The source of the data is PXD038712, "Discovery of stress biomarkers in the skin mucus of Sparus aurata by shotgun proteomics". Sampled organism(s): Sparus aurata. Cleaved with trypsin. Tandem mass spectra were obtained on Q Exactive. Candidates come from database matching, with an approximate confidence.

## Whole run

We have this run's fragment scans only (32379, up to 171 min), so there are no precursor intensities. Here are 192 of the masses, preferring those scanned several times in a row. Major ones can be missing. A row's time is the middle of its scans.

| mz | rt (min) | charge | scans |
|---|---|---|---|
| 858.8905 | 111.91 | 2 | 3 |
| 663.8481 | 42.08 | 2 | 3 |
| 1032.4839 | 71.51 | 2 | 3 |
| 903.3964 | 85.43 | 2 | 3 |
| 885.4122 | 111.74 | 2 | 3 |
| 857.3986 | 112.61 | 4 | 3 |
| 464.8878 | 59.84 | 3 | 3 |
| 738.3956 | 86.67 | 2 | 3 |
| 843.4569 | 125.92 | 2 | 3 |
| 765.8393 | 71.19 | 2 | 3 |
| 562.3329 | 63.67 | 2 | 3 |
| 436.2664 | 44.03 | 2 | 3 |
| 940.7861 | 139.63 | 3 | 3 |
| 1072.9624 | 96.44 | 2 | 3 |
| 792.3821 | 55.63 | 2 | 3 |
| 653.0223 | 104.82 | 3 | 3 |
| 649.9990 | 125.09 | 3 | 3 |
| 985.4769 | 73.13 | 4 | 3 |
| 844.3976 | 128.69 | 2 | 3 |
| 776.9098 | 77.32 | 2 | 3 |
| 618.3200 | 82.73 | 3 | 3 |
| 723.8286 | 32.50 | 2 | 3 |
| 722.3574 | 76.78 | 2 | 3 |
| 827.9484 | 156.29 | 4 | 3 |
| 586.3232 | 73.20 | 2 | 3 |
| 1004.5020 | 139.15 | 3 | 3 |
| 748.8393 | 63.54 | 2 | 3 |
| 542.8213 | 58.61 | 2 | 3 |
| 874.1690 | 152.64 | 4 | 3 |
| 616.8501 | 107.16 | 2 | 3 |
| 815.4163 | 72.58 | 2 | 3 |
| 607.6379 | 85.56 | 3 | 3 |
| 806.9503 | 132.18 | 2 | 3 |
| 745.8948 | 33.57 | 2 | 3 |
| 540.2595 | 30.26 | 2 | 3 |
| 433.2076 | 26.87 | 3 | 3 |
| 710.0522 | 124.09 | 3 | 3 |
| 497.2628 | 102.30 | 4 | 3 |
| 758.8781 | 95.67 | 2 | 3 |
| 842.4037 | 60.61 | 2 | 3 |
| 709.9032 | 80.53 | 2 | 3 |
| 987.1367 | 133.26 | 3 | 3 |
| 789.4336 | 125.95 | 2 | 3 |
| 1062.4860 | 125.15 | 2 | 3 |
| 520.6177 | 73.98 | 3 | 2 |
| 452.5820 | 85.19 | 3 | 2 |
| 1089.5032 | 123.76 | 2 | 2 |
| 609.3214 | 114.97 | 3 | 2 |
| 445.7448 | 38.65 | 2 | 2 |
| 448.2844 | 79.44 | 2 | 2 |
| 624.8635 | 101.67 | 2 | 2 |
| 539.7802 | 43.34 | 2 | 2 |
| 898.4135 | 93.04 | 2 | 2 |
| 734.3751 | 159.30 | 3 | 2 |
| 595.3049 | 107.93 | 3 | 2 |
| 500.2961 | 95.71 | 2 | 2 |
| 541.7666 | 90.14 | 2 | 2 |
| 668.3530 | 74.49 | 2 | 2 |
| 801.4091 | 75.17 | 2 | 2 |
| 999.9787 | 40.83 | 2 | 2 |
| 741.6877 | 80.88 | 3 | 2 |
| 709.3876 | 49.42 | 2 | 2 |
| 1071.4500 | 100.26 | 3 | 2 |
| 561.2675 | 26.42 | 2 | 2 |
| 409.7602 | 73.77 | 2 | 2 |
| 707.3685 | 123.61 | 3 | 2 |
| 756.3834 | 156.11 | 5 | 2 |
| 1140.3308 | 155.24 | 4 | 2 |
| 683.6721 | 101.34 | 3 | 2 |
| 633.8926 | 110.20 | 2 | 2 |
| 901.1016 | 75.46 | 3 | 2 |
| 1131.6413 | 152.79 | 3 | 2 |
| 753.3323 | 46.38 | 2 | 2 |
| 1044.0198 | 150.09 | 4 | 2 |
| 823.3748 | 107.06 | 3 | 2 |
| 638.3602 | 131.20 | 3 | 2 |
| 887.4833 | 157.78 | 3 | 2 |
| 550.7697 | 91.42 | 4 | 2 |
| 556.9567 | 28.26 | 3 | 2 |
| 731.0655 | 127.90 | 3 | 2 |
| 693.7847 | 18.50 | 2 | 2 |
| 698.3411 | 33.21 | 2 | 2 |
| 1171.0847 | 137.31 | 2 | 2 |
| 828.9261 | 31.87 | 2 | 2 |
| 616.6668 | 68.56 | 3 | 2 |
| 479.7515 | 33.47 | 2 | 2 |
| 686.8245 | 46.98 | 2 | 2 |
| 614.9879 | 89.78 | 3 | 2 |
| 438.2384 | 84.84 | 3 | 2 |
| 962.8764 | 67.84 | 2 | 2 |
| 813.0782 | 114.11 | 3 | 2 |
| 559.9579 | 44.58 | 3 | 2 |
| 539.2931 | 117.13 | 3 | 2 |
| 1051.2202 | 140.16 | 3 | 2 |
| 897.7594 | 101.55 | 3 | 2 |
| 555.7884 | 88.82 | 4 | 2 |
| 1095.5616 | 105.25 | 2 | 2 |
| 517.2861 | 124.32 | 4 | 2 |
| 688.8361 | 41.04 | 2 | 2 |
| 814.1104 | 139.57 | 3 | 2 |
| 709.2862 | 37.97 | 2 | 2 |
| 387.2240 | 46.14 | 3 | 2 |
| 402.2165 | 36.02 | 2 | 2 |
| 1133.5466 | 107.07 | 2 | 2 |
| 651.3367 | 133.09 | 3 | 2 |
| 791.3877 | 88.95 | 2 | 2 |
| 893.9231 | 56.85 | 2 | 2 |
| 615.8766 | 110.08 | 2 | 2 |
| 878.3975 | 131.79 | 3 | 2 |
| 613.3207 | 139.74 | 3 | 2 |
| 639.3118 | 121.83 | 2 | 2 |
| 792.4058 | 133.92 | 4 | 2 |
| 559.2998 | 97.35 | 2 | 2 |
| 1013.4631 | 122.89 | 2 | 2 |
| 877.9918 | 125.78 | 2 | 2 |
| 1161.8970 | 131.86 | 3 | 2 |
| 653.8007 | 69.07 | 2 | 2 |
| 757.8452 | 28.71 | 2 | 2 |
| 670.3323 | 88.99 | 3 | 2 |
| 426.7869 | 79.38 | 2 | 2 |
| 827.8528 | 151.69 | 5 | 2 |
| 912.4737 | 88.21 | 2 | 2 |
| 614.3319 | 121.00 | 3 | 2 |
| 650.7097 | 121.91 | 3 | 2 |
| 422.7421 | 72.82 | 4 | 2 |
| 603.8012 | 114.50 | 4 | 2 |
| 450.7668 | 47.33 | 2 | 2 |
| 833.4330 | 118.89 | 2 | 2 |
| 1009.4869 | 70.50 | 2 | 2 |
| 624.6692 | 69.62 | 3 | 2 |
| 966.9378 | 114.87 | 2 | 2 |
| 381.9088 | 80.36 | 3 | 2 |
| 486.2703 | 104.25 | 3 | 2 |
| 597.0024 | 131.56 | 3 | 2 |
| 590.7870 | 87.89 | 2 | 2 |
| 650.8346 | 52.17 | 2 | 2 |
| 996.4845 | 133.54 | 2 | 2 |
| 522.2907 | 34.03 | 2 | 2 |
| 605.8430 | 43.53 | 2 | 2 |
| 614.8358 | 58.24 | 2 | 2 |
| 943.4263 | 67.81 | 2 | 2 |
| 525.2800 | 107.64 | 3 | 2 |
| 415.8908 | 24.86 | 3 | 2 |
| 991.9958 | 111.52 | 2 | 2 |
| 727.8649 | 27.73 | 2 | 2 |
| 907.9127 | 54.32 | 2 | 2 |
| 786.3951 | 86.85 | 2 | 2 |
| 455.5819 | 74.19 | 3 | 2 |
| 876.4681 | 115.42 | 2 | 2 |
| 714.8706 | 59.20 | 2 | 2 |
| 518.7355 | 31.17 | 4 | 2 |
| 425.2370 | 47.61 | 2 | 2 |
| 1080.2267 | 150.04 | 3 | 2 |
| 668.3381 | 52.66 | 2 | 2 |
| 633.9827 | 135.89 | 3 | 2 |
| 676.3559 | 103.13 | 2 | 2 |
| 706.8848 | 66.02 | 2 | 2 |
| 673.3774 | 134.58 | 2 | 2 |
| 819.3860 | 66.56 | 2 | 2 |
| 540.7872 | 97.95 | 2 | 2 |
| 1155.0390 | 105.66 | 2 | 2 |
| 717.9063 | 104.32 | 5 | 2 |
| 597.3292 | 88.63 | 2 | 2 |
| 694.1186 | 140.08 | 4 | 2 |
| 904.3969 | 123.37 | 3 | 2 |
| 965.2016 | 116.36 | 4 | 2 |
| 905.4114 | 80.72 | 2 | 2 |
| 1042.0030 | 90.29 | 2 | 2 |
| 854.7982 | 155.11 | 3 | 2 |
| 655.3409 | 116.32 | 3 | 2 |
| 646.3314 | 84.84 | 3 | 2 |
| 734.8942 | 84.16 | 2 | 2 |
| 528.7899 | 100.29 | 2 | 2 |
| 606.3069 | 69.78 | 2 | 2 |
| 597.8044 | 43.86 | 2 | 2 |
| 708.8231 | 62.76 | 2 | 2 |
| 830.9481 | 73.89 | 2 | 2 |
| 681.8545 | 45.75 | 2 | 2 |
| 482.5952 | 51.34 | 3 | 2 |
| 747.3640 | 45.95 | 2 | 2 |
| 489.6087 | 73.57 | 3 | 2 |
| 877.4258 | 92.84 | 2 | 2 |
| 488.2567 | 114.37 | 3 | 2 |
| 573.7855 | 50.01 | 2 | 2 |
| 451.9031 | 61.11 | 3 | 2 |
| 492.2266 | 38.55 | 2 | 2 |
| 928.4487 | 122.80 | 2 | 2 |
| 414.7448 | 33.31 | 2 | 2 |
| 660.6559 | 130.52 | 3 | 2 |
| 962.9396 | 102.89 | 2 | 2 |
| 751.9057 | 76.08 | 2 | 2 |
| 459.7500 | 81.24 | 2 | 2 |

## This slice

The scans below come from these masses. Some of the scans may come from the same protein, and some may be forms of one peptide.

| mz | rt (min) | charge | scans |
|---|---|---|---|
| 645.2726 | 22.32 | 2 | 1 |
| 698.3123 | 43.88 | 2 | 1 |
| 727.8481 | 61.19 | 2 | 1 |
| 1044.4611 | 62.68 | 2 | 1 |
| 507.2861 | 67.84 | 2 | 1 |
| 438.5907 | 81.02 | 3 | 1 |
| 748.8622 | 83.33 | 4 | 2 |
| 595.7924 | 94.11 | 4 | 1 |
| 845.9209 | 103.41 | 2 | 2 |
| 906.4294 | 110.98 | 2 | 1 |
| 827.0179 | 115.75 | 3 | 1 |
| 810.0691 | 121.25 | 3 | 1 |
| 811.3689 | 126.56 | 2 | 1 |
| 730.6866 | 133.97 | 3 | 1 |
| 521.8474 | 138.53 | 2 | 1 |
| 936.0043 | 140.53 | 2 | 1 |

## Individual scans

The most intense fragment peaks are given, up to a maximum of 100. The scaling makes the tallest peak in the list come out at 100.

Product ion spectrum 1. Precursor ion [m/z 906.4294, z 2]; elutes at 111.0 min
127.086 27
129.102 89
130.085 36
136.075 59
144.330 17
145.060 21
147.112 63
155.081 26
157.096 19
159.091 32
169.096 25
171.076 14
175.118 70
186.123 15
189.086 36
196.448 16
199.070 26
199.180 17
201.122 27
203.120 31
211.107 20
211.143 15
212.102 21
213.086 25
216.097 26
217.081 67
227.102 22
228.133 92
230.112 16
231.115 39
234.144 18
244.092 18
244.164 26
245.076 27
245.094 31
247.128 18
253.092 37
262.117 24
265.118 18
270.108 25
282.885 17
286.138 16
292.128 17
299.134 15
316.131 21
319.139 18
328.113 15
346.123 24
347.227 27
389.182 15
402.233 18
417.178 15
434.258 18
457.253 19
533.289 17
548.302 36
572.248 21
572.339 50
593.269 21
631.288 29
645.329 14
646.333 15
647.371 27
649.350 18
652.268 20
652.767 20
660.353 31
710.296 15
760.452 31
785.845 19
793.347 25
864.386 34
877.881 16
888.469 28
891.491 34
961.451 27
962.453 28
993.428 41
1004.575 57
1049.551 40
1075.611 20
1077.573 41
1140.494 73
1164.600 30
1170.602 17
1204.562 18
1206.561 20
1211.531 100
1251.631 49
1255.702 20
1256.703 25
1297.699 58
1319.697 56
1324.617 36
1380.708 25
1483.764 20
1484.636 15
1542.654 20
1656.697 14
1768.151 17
Peak labels: y1 147.11; y2 234.14; y3 347.23; y4 434.26; y5 548.30; y6 647.37; y7 760.45; y8 891.49; y9 1077.57; y10 1164.60; y11 1251.63; b2 217.08; b3 346.12; y1-H2O 129.10; y1-NH3 130.09; b2-H2O 199.07; b3-H2O 328.11; a2 189.09; imm. W 159.09
Suggested sequence: SEESQSSWMLVNSLSK (0.99)
From: Acetylserotonin O-methyltransferase-like (ASMTL, A0A671Y0B6)
Looks chimeric with: GPNGC(cam)IAFEAAESEAMR [z=2] - b2 155.08; y1 175.12; y5 593.27; y7 793.35; y8 864.39; y9 993.43; y10 1140.49; y11 1211.53; y12 1324.62; y13 1484.64

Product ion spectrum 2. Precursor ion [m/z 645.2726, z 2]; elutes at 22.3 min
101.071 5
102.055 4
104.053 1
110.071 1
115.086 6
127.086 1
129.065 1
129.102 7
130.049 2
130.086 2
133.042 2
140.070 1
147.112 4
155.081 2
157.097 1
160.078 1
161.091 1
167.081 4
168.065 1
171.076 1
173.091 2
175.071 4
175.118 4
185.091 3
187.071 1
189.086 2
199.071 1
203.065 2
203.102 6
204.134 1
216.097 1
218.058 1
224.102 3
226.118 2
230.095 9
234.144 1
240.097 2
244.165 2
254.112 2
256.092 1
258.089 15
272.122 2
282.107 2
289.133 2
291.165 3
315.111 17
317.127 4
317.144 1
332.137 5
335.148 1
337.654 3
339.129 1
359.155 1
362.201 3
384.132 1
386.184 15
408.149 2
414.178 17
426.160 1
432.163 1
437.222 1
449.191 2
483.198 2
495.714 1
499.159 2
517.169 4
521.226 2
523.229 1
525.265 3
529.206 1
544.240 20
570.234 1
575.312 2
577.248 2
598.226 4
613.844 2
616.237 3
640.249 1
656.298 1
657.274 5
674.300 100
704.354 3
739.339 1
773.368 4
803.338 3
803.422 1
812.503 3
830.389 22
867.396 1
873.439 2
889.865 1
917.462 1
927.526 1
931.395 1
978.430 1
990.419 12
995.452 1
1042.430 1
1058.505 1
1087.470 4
Peak labels: y1 175.12; y2 335.15; y3 449.19; y4 577.25; y5 674.30; y5++ 337.65; y6 773.37; y7 830.39; y8 990.42; y8++ 495.71; y9 1087.47; y9++ 544.24; b2 203.07; b5 517.17; b6 616.24; y3-NH3 432.16; y5-NH3 657.27; b3-H2O 282.11; b5-H2O 499.16; b6-H2O 598.23; a2 175.07; a3 272.12; int GV-CO 129.10; int GV 157.10; int SP-H2O 167.08; int SP 185.09; int C(cam)G 218.06; int PQ 226.12; int PC(cam)-CO 230.10; int PC(cam) 258.09; int PC(cam)G 315.11; int C(cam)GV 317.13; int PC(cam)GV 414.18; imm. Q 101.07; imm. C(cam) 133.04
Suggested sequence: DSPC(cam)GVPQNC(cam)R (0.99)
From: Dipeptidyl peptidase 1 (CTSC, A0A671UTY8)

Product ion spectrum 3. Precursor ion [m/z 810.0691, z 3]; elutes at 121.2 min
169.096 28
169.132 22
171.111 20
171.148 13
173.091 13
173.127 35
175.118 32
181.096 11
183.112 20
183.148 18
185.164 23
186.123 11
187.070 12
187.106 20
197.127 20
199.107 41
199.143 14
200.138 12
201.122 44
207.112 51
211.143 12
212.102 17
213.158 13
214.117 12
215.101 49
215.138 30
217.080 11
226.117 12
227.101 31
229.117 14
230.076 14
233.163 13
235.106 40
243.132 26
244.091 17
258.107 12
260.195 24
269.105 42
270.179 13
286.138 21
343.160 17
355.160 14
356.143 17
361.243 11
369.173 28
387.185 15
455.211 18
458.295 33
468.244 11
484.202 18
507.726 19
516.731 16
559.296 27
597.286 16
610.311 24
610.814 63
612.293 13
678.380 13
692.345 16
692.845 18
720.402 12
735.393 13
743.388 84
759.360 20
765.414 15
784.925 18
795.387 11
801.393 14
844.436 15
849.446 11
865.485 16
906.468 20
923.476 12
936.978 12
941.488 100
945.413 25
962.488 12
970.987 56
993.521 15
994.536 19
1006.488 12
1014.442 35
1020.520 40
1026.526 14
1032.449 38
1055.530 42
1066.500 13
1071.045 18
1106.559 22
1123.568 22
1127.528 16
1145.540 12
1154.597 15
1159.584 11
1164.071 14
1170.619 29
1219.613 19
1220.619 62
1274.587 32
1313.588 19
Peak labels: y2 260.20; y6 743.39; y7 844.44; y8 941.49; y9 1055.53; y10 1154.60; b2 269.11; b5 612.29; b6 759.36; b9 1032.45; b9++ 516.73; b10 1145.54; b11 1274.59; y8-H2O 923.48; b9-H2O 1014.44; b9-H2O++ 507.73; b10-H2O 1127.53; int EVN 343.16; int PEQ 355.16; int PEQE 484.20; int PEQEI 597.29
Suggested sequence: MHPVFFGESIEVNPTPEQEIK (0.99)
From: Refilin A (RFLNA, A0A671TEQ9)
Looks chimeric with: VDATVENEVASRFEVTGYPTLK [z=3] - b2 215.10; b3 286.14; y3 361.24; b4 387.19; y4 458.30; y6 678.38

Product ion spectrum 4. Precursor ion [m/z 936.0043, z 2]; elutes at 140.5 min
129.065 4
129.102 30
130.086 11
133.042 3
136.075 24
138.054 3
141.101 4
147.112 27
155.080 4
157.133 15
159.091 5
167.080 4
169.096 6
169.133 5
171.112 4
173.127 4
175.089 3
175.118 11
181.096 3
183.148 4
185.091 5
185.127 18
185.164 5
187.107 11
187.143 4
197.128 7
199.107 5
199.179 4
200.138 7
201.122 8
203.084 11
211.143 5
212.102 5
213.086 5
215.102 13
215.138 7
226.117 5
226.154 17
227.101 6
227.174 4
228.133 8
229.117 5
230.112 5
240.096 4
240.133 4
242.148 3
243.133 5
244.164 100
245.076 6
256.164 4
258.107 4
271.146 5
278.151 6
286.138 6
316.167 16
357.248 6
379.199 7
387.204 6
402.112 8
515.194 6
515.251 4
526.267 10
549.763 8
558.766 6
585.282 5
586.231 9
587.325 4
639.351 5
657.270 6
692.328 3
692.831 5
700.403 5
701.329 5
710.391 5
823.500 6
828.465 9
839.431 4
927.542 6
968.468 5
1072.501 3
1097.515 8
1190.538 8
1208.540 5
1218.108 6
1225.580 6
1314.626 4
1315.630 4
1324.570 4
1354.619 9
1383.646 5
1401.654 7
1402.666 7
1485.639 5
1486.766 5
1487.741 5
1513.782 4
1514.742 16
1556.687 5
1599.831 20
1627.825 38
Peak labels: y1 147.11; y2 244.16; y3 357.25; y8 927.54; b2 215.10; b3 286.14; b9 1072.50; b11 1314.63; b12 1401.65; b12++ 701.33; b13 1514.74; b14 1627.83; y1-H2O 129.10; y1-NH3 130.09; y2-H2O 226.15; b12-H2O 1383.65; b12-H2O++ 692.33; a2 187.11; a14 1599.83; b12-H2O++ iso1 692.83; b11 iso1 1315.63; b12 iso1 1402.67
Suggested sequence: DVAPEFREQLESLIPK (0.90)
From: Atlastin 3 (ATL3, A0A671UMT4)

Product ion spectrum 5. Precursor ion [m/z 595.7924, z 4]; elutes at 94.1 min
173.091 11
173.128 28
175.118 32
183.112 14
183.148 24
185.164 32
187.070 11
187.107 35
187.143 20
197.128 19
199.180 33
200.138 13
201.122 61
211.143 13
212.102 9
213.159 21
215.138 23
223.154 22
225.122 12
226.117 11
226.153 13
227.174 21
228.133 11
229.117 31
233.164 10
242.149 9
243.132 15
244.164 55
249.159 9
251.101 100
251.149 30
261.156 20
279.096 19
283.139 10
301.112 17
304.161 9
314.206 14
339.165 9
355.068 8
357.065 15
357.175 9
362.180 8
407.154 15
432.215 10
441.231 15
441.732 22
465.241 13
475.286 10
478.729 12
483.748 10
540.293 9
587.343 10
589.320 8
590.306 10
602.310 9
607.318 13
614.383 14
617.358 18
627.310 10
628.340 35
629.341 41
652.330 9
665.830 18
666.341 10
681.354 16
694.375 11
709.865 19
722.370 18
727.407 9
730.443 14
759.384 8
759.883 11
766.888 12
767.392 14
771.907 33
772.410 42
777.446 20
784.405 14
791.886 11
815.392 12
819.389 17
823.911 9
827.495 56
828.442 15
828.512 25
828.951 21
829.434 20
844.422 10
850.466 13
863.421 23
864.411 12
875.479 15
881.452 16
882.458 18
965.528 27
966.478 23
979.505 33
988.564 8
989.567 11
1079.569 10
Peak labels: y2 261.16; y4 465.24; y5 602.31; y7 772.41; y8 829.43; y9 966.48; y9++ 483.75; y10 1079.57; y10++ 540.29; y13++ 681.35; y14++ 709.87; y15++ 766.89; y16++ 823.91; b2 279.10; b3 407.15; y16-NH3++ 815.39; a2 251.10; y15++ iso1 767.39
Suggested sequence: DYQLDVNNGPNALHGGLHGFNK (0.99)
From: Aldose 1-epimerase (GALM, A0A671WL13)

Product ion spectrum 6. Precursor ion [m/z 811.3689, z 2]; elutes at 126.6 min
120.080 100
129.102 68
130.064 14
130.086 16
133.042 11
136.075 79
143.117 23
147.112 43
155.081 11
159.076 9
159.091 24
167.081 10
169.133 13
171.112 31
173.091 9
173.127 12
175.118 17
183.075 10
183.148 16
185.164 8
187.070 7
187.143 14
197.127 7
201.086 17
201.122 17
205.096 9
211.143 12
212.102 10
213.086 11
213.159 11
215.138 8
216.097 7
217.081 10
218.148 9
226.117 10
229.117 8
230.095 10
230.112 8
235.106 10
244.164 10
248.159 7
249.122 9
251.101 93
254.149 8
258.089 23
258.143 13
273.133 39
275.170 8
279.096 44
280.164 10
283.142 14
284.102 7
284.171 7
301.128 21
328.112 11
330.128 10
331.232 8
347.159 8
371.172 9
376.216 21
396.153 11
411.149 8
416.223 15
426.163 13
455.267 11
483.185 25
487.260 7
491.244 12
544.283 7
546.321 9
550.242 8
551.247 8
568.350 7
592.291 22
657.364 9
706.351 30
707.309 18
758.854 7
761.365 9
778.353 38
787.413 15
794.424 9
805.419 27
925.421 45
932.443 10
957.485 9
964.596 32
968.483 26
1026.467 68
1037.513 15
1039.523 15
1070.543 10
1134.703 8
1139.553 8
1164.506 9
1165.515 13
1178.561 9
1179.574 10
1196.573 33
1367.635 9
Peak labels: y1 147.11; y2 275.17; y3 376.22; y4 491.24; y5 592.29; y7 778.35; y8 925.42; y9 1026.47; y10 1139.55; y11 1196.57; b2 279.10; b3 426.16; b4 483.19; y1-H2O 129.10; y1-NH3 130.09; y2-NH3 258.14; y11-H2O 1178.56; a2 251.10; int GL-CO 143.12; int AD-CO 159.08; int GL 171.11; int AD 187.07; int LT-CO 187.14; int LT-H2O 197.13; int FG 205.10; int TQ-H2O 212.10; int LT 215.14; int DT 217.08; int TQ 230.11; int TF 249.12; imm. F 120.08; imm. Y 136.08; y11-H2O iso1 1179.57
Suggested sequence: DYFGLTFADTDTQK (0.99)
From: Erythrocyte membrane protein band 4.1 like 1 (EPB41L1, A0A671Z3M3)

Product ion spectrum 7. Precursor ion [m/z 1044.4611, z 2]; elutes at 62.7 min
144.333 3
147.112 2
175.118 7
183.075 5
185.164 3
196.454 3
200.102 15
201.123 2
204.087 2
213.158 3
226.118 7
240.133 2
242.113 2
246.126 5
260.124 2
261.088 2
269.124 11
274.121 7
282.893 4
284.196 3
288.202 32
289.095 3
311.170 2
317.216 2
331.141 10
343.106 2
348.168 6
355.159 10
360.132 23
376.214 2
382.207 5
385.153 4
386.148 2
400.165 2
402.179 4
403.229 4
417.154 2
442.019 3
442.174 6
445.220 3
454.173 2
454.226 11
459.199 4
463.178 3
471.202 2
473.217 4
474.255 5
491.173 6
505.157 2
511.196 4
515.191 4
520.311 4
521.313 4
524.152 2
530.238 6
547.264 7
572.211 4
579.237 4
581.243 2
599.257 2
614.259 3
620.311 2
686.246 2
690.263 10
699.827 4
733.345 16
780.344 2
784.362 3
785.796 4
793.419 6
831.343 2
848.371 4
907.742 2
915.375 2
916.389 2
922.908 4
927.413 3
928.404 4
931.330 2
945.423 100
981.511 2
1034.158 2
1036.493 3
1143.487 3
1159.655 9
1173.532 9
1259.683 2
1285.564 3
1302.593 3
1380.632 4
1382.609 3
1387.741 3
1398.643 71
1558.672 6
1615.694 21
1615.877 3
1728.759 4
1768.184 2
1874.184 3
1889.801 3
Peak labels: y1 175.12; y2 288.20; y3 403.23; y6 733.35; y7 848.37; y8 945.42; y10 1173.53; y12 1398.64; y12++ 699.83; y13 1558.67; y14 1615.69; b2 200.10; b3 360.13; b4 473.22; b5 530.24; b6 690.26; b8 915.38; b10 1143.49; y7-NH3 831.34; y8-H2O 927.41; y8-NH3 928.40; y12-H2O 1380.63; b2-NH3 183.08; b3-NH3 343.11; a4 445.22; int PQ 226.12; int C(cam)L-CO 246.13; int C(cam)L 274.12; int QC(cam) 289.10; int C(cam)LG 331.14; int PQE 355.16; int C(cam)PQ 386.15; int QC(cam)L 402.18; int PQEV 454.23; int QC(cam)LG 459.20; int C(cam)LGC(cam) 491.17; int C(cam)PQE 515.19
Suggested sequence: AQC(cam)LGC(cam)PQEVPDNSEDLR (0.99)
From: Cystatin kininogen-type domain-containing protein (kng1, A0A671TP38)

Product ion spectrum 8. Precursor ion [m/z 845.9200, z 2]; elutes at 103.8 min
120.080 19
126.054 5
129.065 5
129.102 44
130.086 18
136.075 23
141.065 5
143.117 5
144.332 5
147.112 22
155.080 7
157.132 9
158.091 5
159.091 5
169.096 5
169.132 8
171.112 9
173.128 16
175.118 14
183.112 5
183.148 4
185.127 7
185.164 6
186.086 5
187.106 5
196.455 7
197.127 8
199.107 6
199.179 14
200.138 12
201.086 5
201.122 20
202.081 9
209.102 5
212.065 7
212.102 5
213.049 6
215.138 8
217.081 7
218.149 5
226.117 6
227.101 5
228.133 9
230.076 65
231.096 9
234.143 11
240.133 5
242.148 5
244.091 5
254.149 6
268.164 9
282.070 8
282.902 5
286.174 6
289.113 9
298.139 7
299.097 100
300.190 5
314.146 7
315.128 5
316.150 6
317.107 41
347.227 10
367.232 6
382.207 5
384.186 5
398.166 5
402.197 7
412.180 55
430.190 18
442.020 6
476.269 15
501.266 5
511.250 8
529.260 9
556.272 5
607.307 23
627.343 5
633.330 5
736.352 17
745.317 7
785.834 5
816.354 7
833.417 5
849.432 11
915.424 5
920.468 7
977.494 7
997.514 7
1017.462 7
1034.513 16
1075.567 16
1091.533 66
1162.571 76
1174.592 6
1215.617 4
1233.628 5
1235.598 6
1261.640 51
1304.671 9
Peak labels: y1 147.11; y2 234.14; y3 347.23; y4 476.27; y5 607.31; y6 736.35; y7 849.43; y8 920.47; y9 977.49; y10 1034.51; y11 1091.53; y12 1162.57; y13 1261.64; b2 230.08; b3 317.11; b4 430.19; b5 529.26; y1-H2O 129.10; y1-NH3 130.09; b2-H2O 212.07; b2-NH3 213.05; b3-H2O 299.10; b4-H2O 412.18; b5-H2O 511.25; a2 202.08; a3 289.11; a4 402.20; a5 501.27; int AG 129.07; int VA-CO 143.12; int AI-CO 157.13; int VA 171.11; int SI-CO 173.13; int SI-H2O 183.11; int AI 185.13; int AGG 186.09; int SI 201.12; int VAG 228.13; int GAI 242.15; int DSI-H2O 298.14; int SIV 300.19; int DSI 316.15
Suggested sequence: NDSIVAGGGAIEMELSK (0.99)
From: T-complex protein 1 subunit eta (CCT7, A0A671TS45)

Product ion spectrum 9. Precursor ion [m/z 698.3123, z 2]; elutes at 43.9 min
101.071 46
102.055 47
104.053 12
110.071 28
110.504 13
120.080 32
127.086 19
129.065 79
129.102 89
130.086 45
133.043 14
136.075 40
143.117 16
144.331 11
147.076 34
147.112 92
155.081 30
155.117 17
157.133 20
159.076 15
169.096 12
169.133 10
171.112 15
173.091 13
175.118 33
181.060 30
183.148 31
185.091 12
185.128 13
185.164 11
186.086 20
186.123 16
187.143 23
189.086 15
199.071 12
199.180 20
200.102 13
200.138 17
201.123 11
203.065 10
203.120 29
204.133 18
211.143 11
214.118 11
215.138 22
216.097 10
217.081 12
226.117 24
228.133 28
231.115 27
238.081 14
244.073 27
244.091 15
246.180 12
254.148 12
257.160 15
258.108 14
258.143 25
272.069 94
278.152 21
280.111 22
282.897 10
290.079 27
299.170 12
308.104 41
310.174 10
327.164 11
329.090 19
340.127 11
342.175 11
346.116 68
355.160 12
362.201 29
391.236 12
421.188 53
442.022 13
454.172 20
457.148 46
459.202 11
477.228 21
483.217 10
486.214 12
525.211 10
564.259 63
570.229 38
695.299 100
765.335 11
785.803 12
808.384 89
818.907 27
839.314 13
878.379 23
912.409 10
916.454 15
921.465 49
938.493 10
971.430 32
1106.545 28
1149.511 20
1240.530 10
Peak labels: y1 147.11; y3 362.20; y4 477.23; y5 564.26; y6 695.30; y7 808.38; y8 921.47; y10 1106.55; b2 290.08; y1-H2O 129.10; y1-NH3 130.09; y2-H2O 257.16; y2-NH3 258.14; b2-H2O 272.07; b3-H2O 329.09; b4-H2O 457.15; b5-H2O 570.23; a1 102.06; int GQL 299.17; int C(cam)GQ 346.12; int C(cam)GQL 459.20; imm. Q 101.07; imm. M 104.05; imm. C(cam) 133.04
Suggested sequence: EC(cam)GQLLMSDSQK (0.90)
From: PHD finger protein 6 (PHF6, A0A671X141)

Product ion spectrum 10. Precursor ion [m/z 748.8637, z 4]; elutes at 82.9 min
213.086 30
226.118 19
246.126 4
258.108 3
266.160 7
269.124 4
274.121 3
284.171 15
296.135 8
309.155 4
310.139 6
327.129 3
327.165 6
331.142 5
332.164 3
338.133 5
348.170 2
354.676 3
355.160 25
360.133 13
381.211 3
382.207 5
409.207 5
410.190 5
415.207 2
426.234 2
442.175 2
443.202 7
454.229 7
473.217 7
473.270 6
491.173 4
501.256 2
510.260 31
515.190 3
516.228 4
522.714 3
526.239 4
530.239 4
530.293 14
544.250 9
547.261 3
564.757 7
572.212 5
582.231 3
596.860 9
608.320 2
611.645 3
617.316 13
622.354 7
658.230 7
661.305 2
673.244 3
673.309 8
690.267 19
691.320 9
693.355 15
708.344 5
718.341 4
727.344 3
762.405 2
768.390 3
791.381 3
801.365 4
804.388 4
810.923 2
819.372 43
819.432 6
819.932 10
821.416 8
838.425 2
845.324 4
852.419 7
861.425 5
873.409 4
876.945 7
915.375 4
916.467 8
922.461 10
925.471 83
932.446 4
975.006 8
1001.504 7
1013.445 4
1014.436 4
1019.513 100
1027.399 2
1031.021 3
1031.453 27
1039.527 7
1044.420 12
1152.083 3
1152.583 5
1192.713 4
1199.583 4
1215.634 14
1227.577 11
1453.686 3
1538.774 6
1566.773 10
Against scan 7, this peptide measures about 904.52 Da heavier. Recurring here: scan 7's b3, b4, b5, b6 and b8. Shifted by that mass, divided by the ion's charge: scan 7's y2 to 1192.71 (y11 here), y12++ to 1152.08 (y21++ here).
Peak labels: y2 284.17; y11 1192.71; y11++ 596.86; y14++ 762.41; y15++ 819.43; y16++ 876.95; y17++ 925.47; y17+++ 617.32; y18++ 975.01; y19++ 1039.53; y19+++ 693.36; y21++ 1152.08; y21+++ 768.39; b3 360.13; b4 473.22; b5 530.24; b6 690.27; b8 915.38; b9 1044.42; y2-H2O 266.16; y15-NH3++ 810.92; y17-H2O++ 916.47; y19-NH3++ 1031.02; b6-NH3 673.24; b9-NH3 1027.40; int PDN 327.13; int C(cam)LG 331.14; int PQE 355.16; int PQEV 454.23; int C(cam)LGC(cam) 491.17; int C(cam)PQE 515.19; int PDNSED 658.23; y15++ iso1 819.93; y21++ iso1 1152.58
Suggested sequence: AQC(cam)LGC(cam)PQEVPDNSEDLRGPLTASIHK (0.90)
From: Cystatin kininogen-type domain-containing protein (kng1, A0A671TP38)

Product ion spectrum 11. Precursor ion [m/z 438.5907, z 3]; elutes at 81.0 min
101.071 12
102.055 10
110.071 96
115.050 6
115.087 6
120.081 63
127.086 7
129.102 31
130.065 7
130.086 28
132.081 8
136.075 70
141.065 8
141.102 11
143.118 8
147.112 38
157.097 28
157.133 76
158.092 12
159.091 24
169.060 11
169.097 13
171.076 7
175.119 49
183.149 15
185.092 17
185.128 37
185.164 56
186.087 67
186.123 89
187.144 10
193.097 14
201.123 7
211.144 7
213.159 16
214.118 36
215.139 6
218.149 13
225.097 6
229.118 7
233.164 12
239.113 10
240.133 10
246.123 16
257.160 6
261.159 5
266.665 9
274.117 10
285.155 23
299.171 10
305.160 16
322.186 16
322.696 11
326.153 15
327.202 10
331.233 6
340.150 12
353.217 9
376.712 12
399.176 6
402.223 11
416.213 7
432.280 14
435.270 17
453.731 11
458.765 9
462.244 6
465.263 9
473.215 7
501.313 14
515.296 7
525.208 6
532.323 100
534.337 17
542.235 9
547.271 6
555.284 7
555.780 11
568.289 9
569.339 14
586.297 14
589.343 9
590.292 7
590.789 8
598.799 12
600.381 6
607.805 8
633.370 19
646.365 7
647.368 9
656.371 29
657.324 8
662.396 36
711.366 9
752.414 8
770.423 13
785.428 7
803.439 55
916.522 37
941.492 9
Peak labels: y1 147.11; y2 218.15; y3 331.23; y4 432.28; y5 569.34; y6 656.37; y7 803.44; y7++ 402.22; y8 916.52; y8++ 458.77; b2 185.13; b3 299.17; y1-H2O 129.10; y1-NH3 130.09; y2-NH3 201.12; y7-H2O 785.43; a2 157.13; int ANV 285.16; int NVL 327.20; int FSHT 473.22; imm. H 110.07; imm. F 120.08
Suggested sequence: LANVLFSHTLAK (0.99)
From: Retinol dehydrogenase 12, like (rdh12l, A0A671WKX3)

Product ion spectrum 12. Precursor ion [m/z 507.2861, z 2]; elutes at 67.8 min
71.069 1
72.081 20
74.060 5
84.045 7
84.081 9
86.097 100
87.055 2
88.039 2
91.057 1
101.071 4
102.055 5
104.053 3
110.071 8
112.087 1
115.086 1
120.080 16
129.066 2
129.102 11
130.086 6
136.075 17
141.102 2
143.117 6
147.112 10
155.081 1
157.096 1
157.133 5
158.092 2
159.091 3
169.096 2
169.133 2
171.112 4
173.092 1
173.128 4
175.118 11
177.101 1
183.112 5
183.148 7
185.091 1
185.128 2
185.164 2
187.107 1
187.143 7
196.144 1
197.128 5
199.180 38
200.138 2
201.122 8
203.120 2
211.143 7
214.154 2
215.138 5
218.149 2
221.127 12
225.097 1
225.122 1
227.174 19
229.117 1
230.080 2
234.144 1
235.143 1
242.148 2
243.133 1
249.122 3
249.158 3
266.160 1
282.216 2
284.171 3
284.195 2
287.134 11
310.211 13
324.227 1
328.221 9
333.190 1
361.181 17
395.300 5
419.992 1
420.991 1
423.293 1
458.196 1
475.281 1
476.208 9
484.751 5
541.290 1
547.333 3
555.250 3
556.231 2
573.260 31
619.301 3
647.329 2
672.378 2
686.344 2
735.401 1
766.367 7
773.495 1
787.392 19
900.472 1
Peak labels: no assignments
Suggested sequence: none found

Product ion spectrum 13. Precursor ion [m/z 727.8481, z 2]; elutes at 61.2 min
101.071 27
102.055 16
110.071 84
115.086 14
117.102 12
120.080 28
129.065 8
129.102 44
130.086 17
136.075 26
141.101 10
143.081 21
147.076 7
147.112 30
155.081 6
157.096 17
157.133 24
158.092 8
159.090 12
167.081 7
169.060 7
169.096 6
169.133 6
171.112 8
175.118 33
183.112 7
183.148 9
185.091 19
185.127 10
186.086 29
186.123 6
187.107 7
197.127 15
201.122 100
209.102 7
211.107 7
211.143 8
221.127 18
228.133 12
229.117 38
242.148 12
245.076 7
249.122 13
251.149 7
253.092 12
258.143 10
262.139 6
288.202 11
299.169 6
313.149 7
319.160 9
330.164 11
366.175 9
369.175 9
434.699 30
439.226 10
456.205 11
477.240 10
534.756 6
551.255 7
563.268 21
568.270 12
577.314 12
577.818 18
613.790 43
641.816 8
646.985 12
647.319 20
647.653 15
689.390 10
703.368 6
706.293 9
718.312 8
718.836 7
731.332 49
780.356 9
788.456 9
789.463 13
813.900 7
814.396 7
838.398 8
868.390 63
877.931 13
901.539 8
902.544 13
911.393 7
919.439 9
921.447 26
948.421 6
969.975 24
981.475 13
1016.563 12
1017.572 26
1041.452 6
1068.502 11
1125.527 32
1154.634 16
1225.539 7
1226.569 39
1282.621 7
Peak labels: y1 175.12; y3 439.23; y4 568.27; y5 731.33; y6 868.39; y6++ 434.70; y7 981.48; y8 1068.50; y8++ 534.76; y9 1125.53; y9++ 563.27; y10 1226.57; y10++ 613.79; b2 229.12; b3 330.16; y1-NH3 158.09; b2-H2O 211.11; b4-H2O 369.18; b5-H2O 456.21; a2 201.12; prec-H2O++ 718.84; int IH 251.15; int GSI 258.14; imm. E 102.06; imm. H 110.07; imm. Y 136.08
Suggested sequence: DITGSIHYETYR (0.99)
From: Septin 9b (SEPTIN9, A0A671V9H4)
Looks chimeric with: GQIHDIVLVGGSTR [z=2] - b2 186.09; b3 299.17; y5 477.24; b5 551.26; y7 689.39; y8 788.46; y9 901.54; y10 1016.56

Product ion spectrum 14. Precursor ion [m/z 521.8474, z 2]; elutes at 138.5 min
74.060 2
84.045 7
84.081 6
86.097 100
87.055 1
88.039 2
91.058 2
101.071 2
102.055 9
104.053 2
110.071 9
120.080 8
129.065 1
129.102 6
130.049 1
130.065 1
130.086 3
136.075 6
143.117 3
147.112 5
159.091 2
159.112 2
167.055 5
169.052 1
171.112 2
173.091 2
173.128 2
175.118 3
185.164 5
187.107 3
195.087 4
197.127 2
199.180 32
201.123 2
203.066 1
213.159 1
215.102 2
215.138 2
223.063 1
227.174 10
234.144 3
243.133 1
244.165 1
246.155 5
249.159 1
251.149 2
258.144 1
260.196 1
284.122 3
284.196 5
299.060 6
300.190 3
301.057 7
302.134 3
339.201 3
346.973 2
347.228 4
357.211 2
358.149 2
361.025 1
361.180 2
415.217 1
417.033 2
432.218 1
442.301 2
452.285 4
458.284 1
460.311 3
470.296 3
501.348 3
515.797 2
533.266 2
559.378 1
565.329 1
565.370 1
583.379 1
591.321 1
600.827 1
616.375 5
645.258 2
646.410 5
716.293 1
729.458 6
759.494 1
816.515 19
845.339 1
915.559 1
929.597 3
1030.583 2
Peak labels: y1 147.11; y2 234.14; y3 347.23; y4 460.31; y5 559.38; y6 646.41; y7 759.49; y8 816.52; y9 929.60; b2 227.17; b3 284.20; b6 583.38; y1-H2O 129.10; y1-NH3 130.09; y4-H2O 442.30; b6-H2O 565.37; a2 199.18; int LG-CO 143.12; int SV-CO 159.11; int LG 171.11; int LS-CO 173.13; int VL-CO 185.16; int SV 187.11; int LS 201.12; int VL 213.16; int GLS 258.14; int LSV 300.19; int GLSV 357.21; imm. K-NH3 84.08; imm. L/I 86.10
Suggested sequence: LLGLSVLLSK (0.99)
From: Vacuolar protein-sorting-associated protein 36 (VPS36, A0A671VRP0)
Looks chimeric with: GHYTEGAELVDSVLDVVRK [z=4] - b2 195.09; b3 358.15; y4 501.35; y5 616.38; b6 645.26; b7 716.29; y6 729.46; b8 845.34; y8 915.56; y9 1030.58

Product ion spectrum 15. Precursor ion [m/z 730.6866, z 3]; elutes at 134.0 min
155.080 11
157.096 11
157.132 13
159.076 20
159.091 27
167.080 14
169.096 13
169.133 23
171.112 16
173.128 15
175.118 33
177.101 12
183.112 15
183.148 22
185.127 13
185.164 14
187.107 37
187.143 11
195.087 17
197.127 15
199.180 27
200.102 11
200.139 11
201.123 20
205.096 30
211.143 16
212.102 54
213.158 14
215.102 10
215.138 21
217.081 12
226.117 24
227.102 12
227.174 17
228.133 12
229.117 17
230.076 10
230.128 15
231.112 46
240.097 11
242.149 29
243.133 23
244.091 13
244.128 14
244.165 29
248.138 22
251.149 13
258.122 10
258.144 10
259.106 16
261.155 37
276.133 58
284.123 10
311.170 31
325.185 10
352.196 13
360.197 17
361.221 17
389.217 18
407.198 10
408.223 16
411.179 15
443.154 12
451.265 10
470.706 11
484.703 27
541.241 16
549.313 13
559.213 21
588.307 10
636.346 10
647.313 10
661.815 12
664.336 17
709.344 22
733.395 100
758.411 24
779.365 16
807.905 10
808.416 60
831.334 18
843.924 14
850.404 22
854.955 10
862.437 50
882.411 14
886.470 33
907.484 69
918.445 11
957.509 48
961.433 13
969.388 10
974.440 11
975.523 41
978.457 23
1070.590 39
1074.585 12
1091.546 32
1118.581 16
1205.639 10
Peak labels: y2 261.16; y3 408.22; y5 664.34; y6 779.37; y7 850.40; y8 978.46; y9 1091.55; y13++ 807.91; b2 276.13; y2-NH3 244.13; y5-NH3 647.31; y8-NH3 961.43; b2-H2O 258.12; b2-NH3 259.11; b5-NH3 559.21; b7-H2O 831.33; b8-NH3 969.39; b8-H2O++ 484.70; b9-H2O++ 541.24; b11-H2O++ 661.82; a2 248.14; int LC(cam)H 411.18
Suggested sequence: QFDNALC(cam)HLLQADQQFNK (0.98)
From: Negative regulator of ubiquitin-like proteins 1 (nub1, A0A671Y8S4)
Looks chimeric with: TLHVEEVVPNVIEPSFGIGR [z=3] - y1 175.12; b2 215.14; b3 352.20; b4 451.27; y5 549.31; y6 636.35; b6 709.34; y7 733.40; b7 808.42; y8 862.44; b8 907.48; y9 975.52; y10 1074.59; b10 1118.58

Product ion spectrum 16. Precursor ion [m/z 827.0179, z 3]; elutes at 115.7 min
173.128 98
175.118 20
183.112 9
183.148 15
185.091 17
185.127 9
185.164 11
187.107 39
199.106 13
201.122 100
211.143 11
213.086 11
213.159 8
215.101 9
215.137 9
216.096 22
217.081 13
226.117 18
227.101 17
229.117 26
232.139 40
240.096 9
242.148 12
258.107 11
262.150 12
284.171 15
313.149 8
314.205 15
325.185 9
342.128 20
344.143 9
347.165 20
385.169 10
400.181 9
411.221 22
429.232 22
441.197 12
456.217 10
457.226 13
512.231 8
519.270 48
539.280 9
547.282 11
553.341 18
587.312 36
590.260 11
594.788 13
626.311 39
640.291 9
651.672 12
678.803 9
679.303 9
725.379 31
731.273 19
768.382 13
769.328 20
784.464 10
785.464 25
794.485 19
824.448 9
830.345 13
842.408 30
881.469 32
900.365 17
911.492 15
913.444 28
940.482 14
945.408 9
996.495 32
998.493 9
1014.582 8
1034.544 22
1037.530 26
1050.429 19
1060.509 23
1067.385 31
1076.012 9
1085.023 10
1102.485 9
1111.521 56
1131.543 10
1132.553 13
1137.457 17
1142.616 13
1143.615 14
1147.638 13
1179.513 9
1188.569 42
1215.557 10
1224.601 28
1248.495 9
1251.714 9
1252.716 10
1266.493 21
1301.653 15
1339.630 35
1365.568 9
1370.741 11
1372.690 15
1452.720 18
Peak labels: y2 284.17; y4 456.22; y6 731.27; y7 830.35; y9 1050.43; y10 1137.46; y11 1266.49; y12 1365.57; b2 215.10; b4 441.20; y11-H2O 1248.50; a2 187.11
Suggested sequence: DVPEDVAQEMVESGYVC(cam)DGDHK (0.90)
From: non-specific serine/threonine protein kinase (LOC115587370, A0A671Y7C9)
Looks chimeric with: SILDLDDGVVSQTYK [z=2] - b2 201.12; b3 314.21; y3 411.22; b4 429.23; y4 539.28; y5 626.31; y6 725.38; y7 824.45; y8 881.47; y9 996.50; y10 1111.52; y11 1224.60; y12 1339.63; y13 1452.72

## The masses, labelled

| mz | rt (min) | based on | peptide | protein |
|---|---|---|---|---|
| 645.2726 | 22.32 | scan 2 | DSPC(cam)GVPQNC(cam)R | CTSC |
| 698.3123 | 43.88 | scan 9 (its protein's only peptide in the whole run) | EC(cam)GQLLMSDSQK | PHF6 (rests on one peptide) |
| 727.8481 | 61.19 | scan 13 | DITGSIHYETYR | SEPTIN9 |
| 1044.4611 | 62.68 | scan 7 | AQC(cam)LGC(cam)PQEVPDNSEDLR | kng1 |
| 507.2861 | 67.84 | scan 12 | unlabelled | - |
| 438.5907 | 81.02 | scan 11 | LANVLFSHTLAK | rdh12l |
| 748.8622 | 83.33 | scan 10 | AQC(cam)LGC(cam)PQEVPDNSEDLRGPLTASIHK | kng1 |
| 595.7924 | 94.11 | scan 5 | DYQLDVNNGPNALHGGLHGFNK | GALM |
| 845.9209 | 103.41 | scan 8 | NDSIVAGGGAIEMELSK | CCT7 |
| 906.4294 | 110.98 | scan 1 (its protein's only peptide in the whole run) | SEESQSSWMLVNSLSK | ASMTL (rests on one peptide) |
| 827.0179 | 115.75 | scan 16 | DVPEDVAQEMVESGYVC(cam)DGDHK | non-specific serine/threonine protein kinase (A0A671Y7C9) |
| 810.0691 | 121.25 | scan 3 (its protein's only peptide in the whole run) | MHPVFFGESIEVNPTPEQEIK | RFLNA (rests on one peptide) |
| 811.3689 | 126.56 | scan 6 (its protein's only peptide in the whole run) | DYFGLTFADTDTQK | EPB41L1 (rests on one peptide) |
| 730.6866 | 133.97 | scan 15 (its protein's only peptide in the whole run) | QFDNALC(cam)HLLQADQQFNK | nub1 (rests on one peptide) |
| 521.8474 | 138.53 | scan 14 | LLGLSVLLSK | VPS36 |
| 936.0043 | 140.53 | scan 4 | DVAPEFREQLESLIPK | ATL3 |

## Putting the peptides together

- Scans 7 and 10: 2 peptides of Cystatin kininogen-type domain-containing protein (kng1, A0A671TP38). These scans cover residues 143-169 of its 380 residues.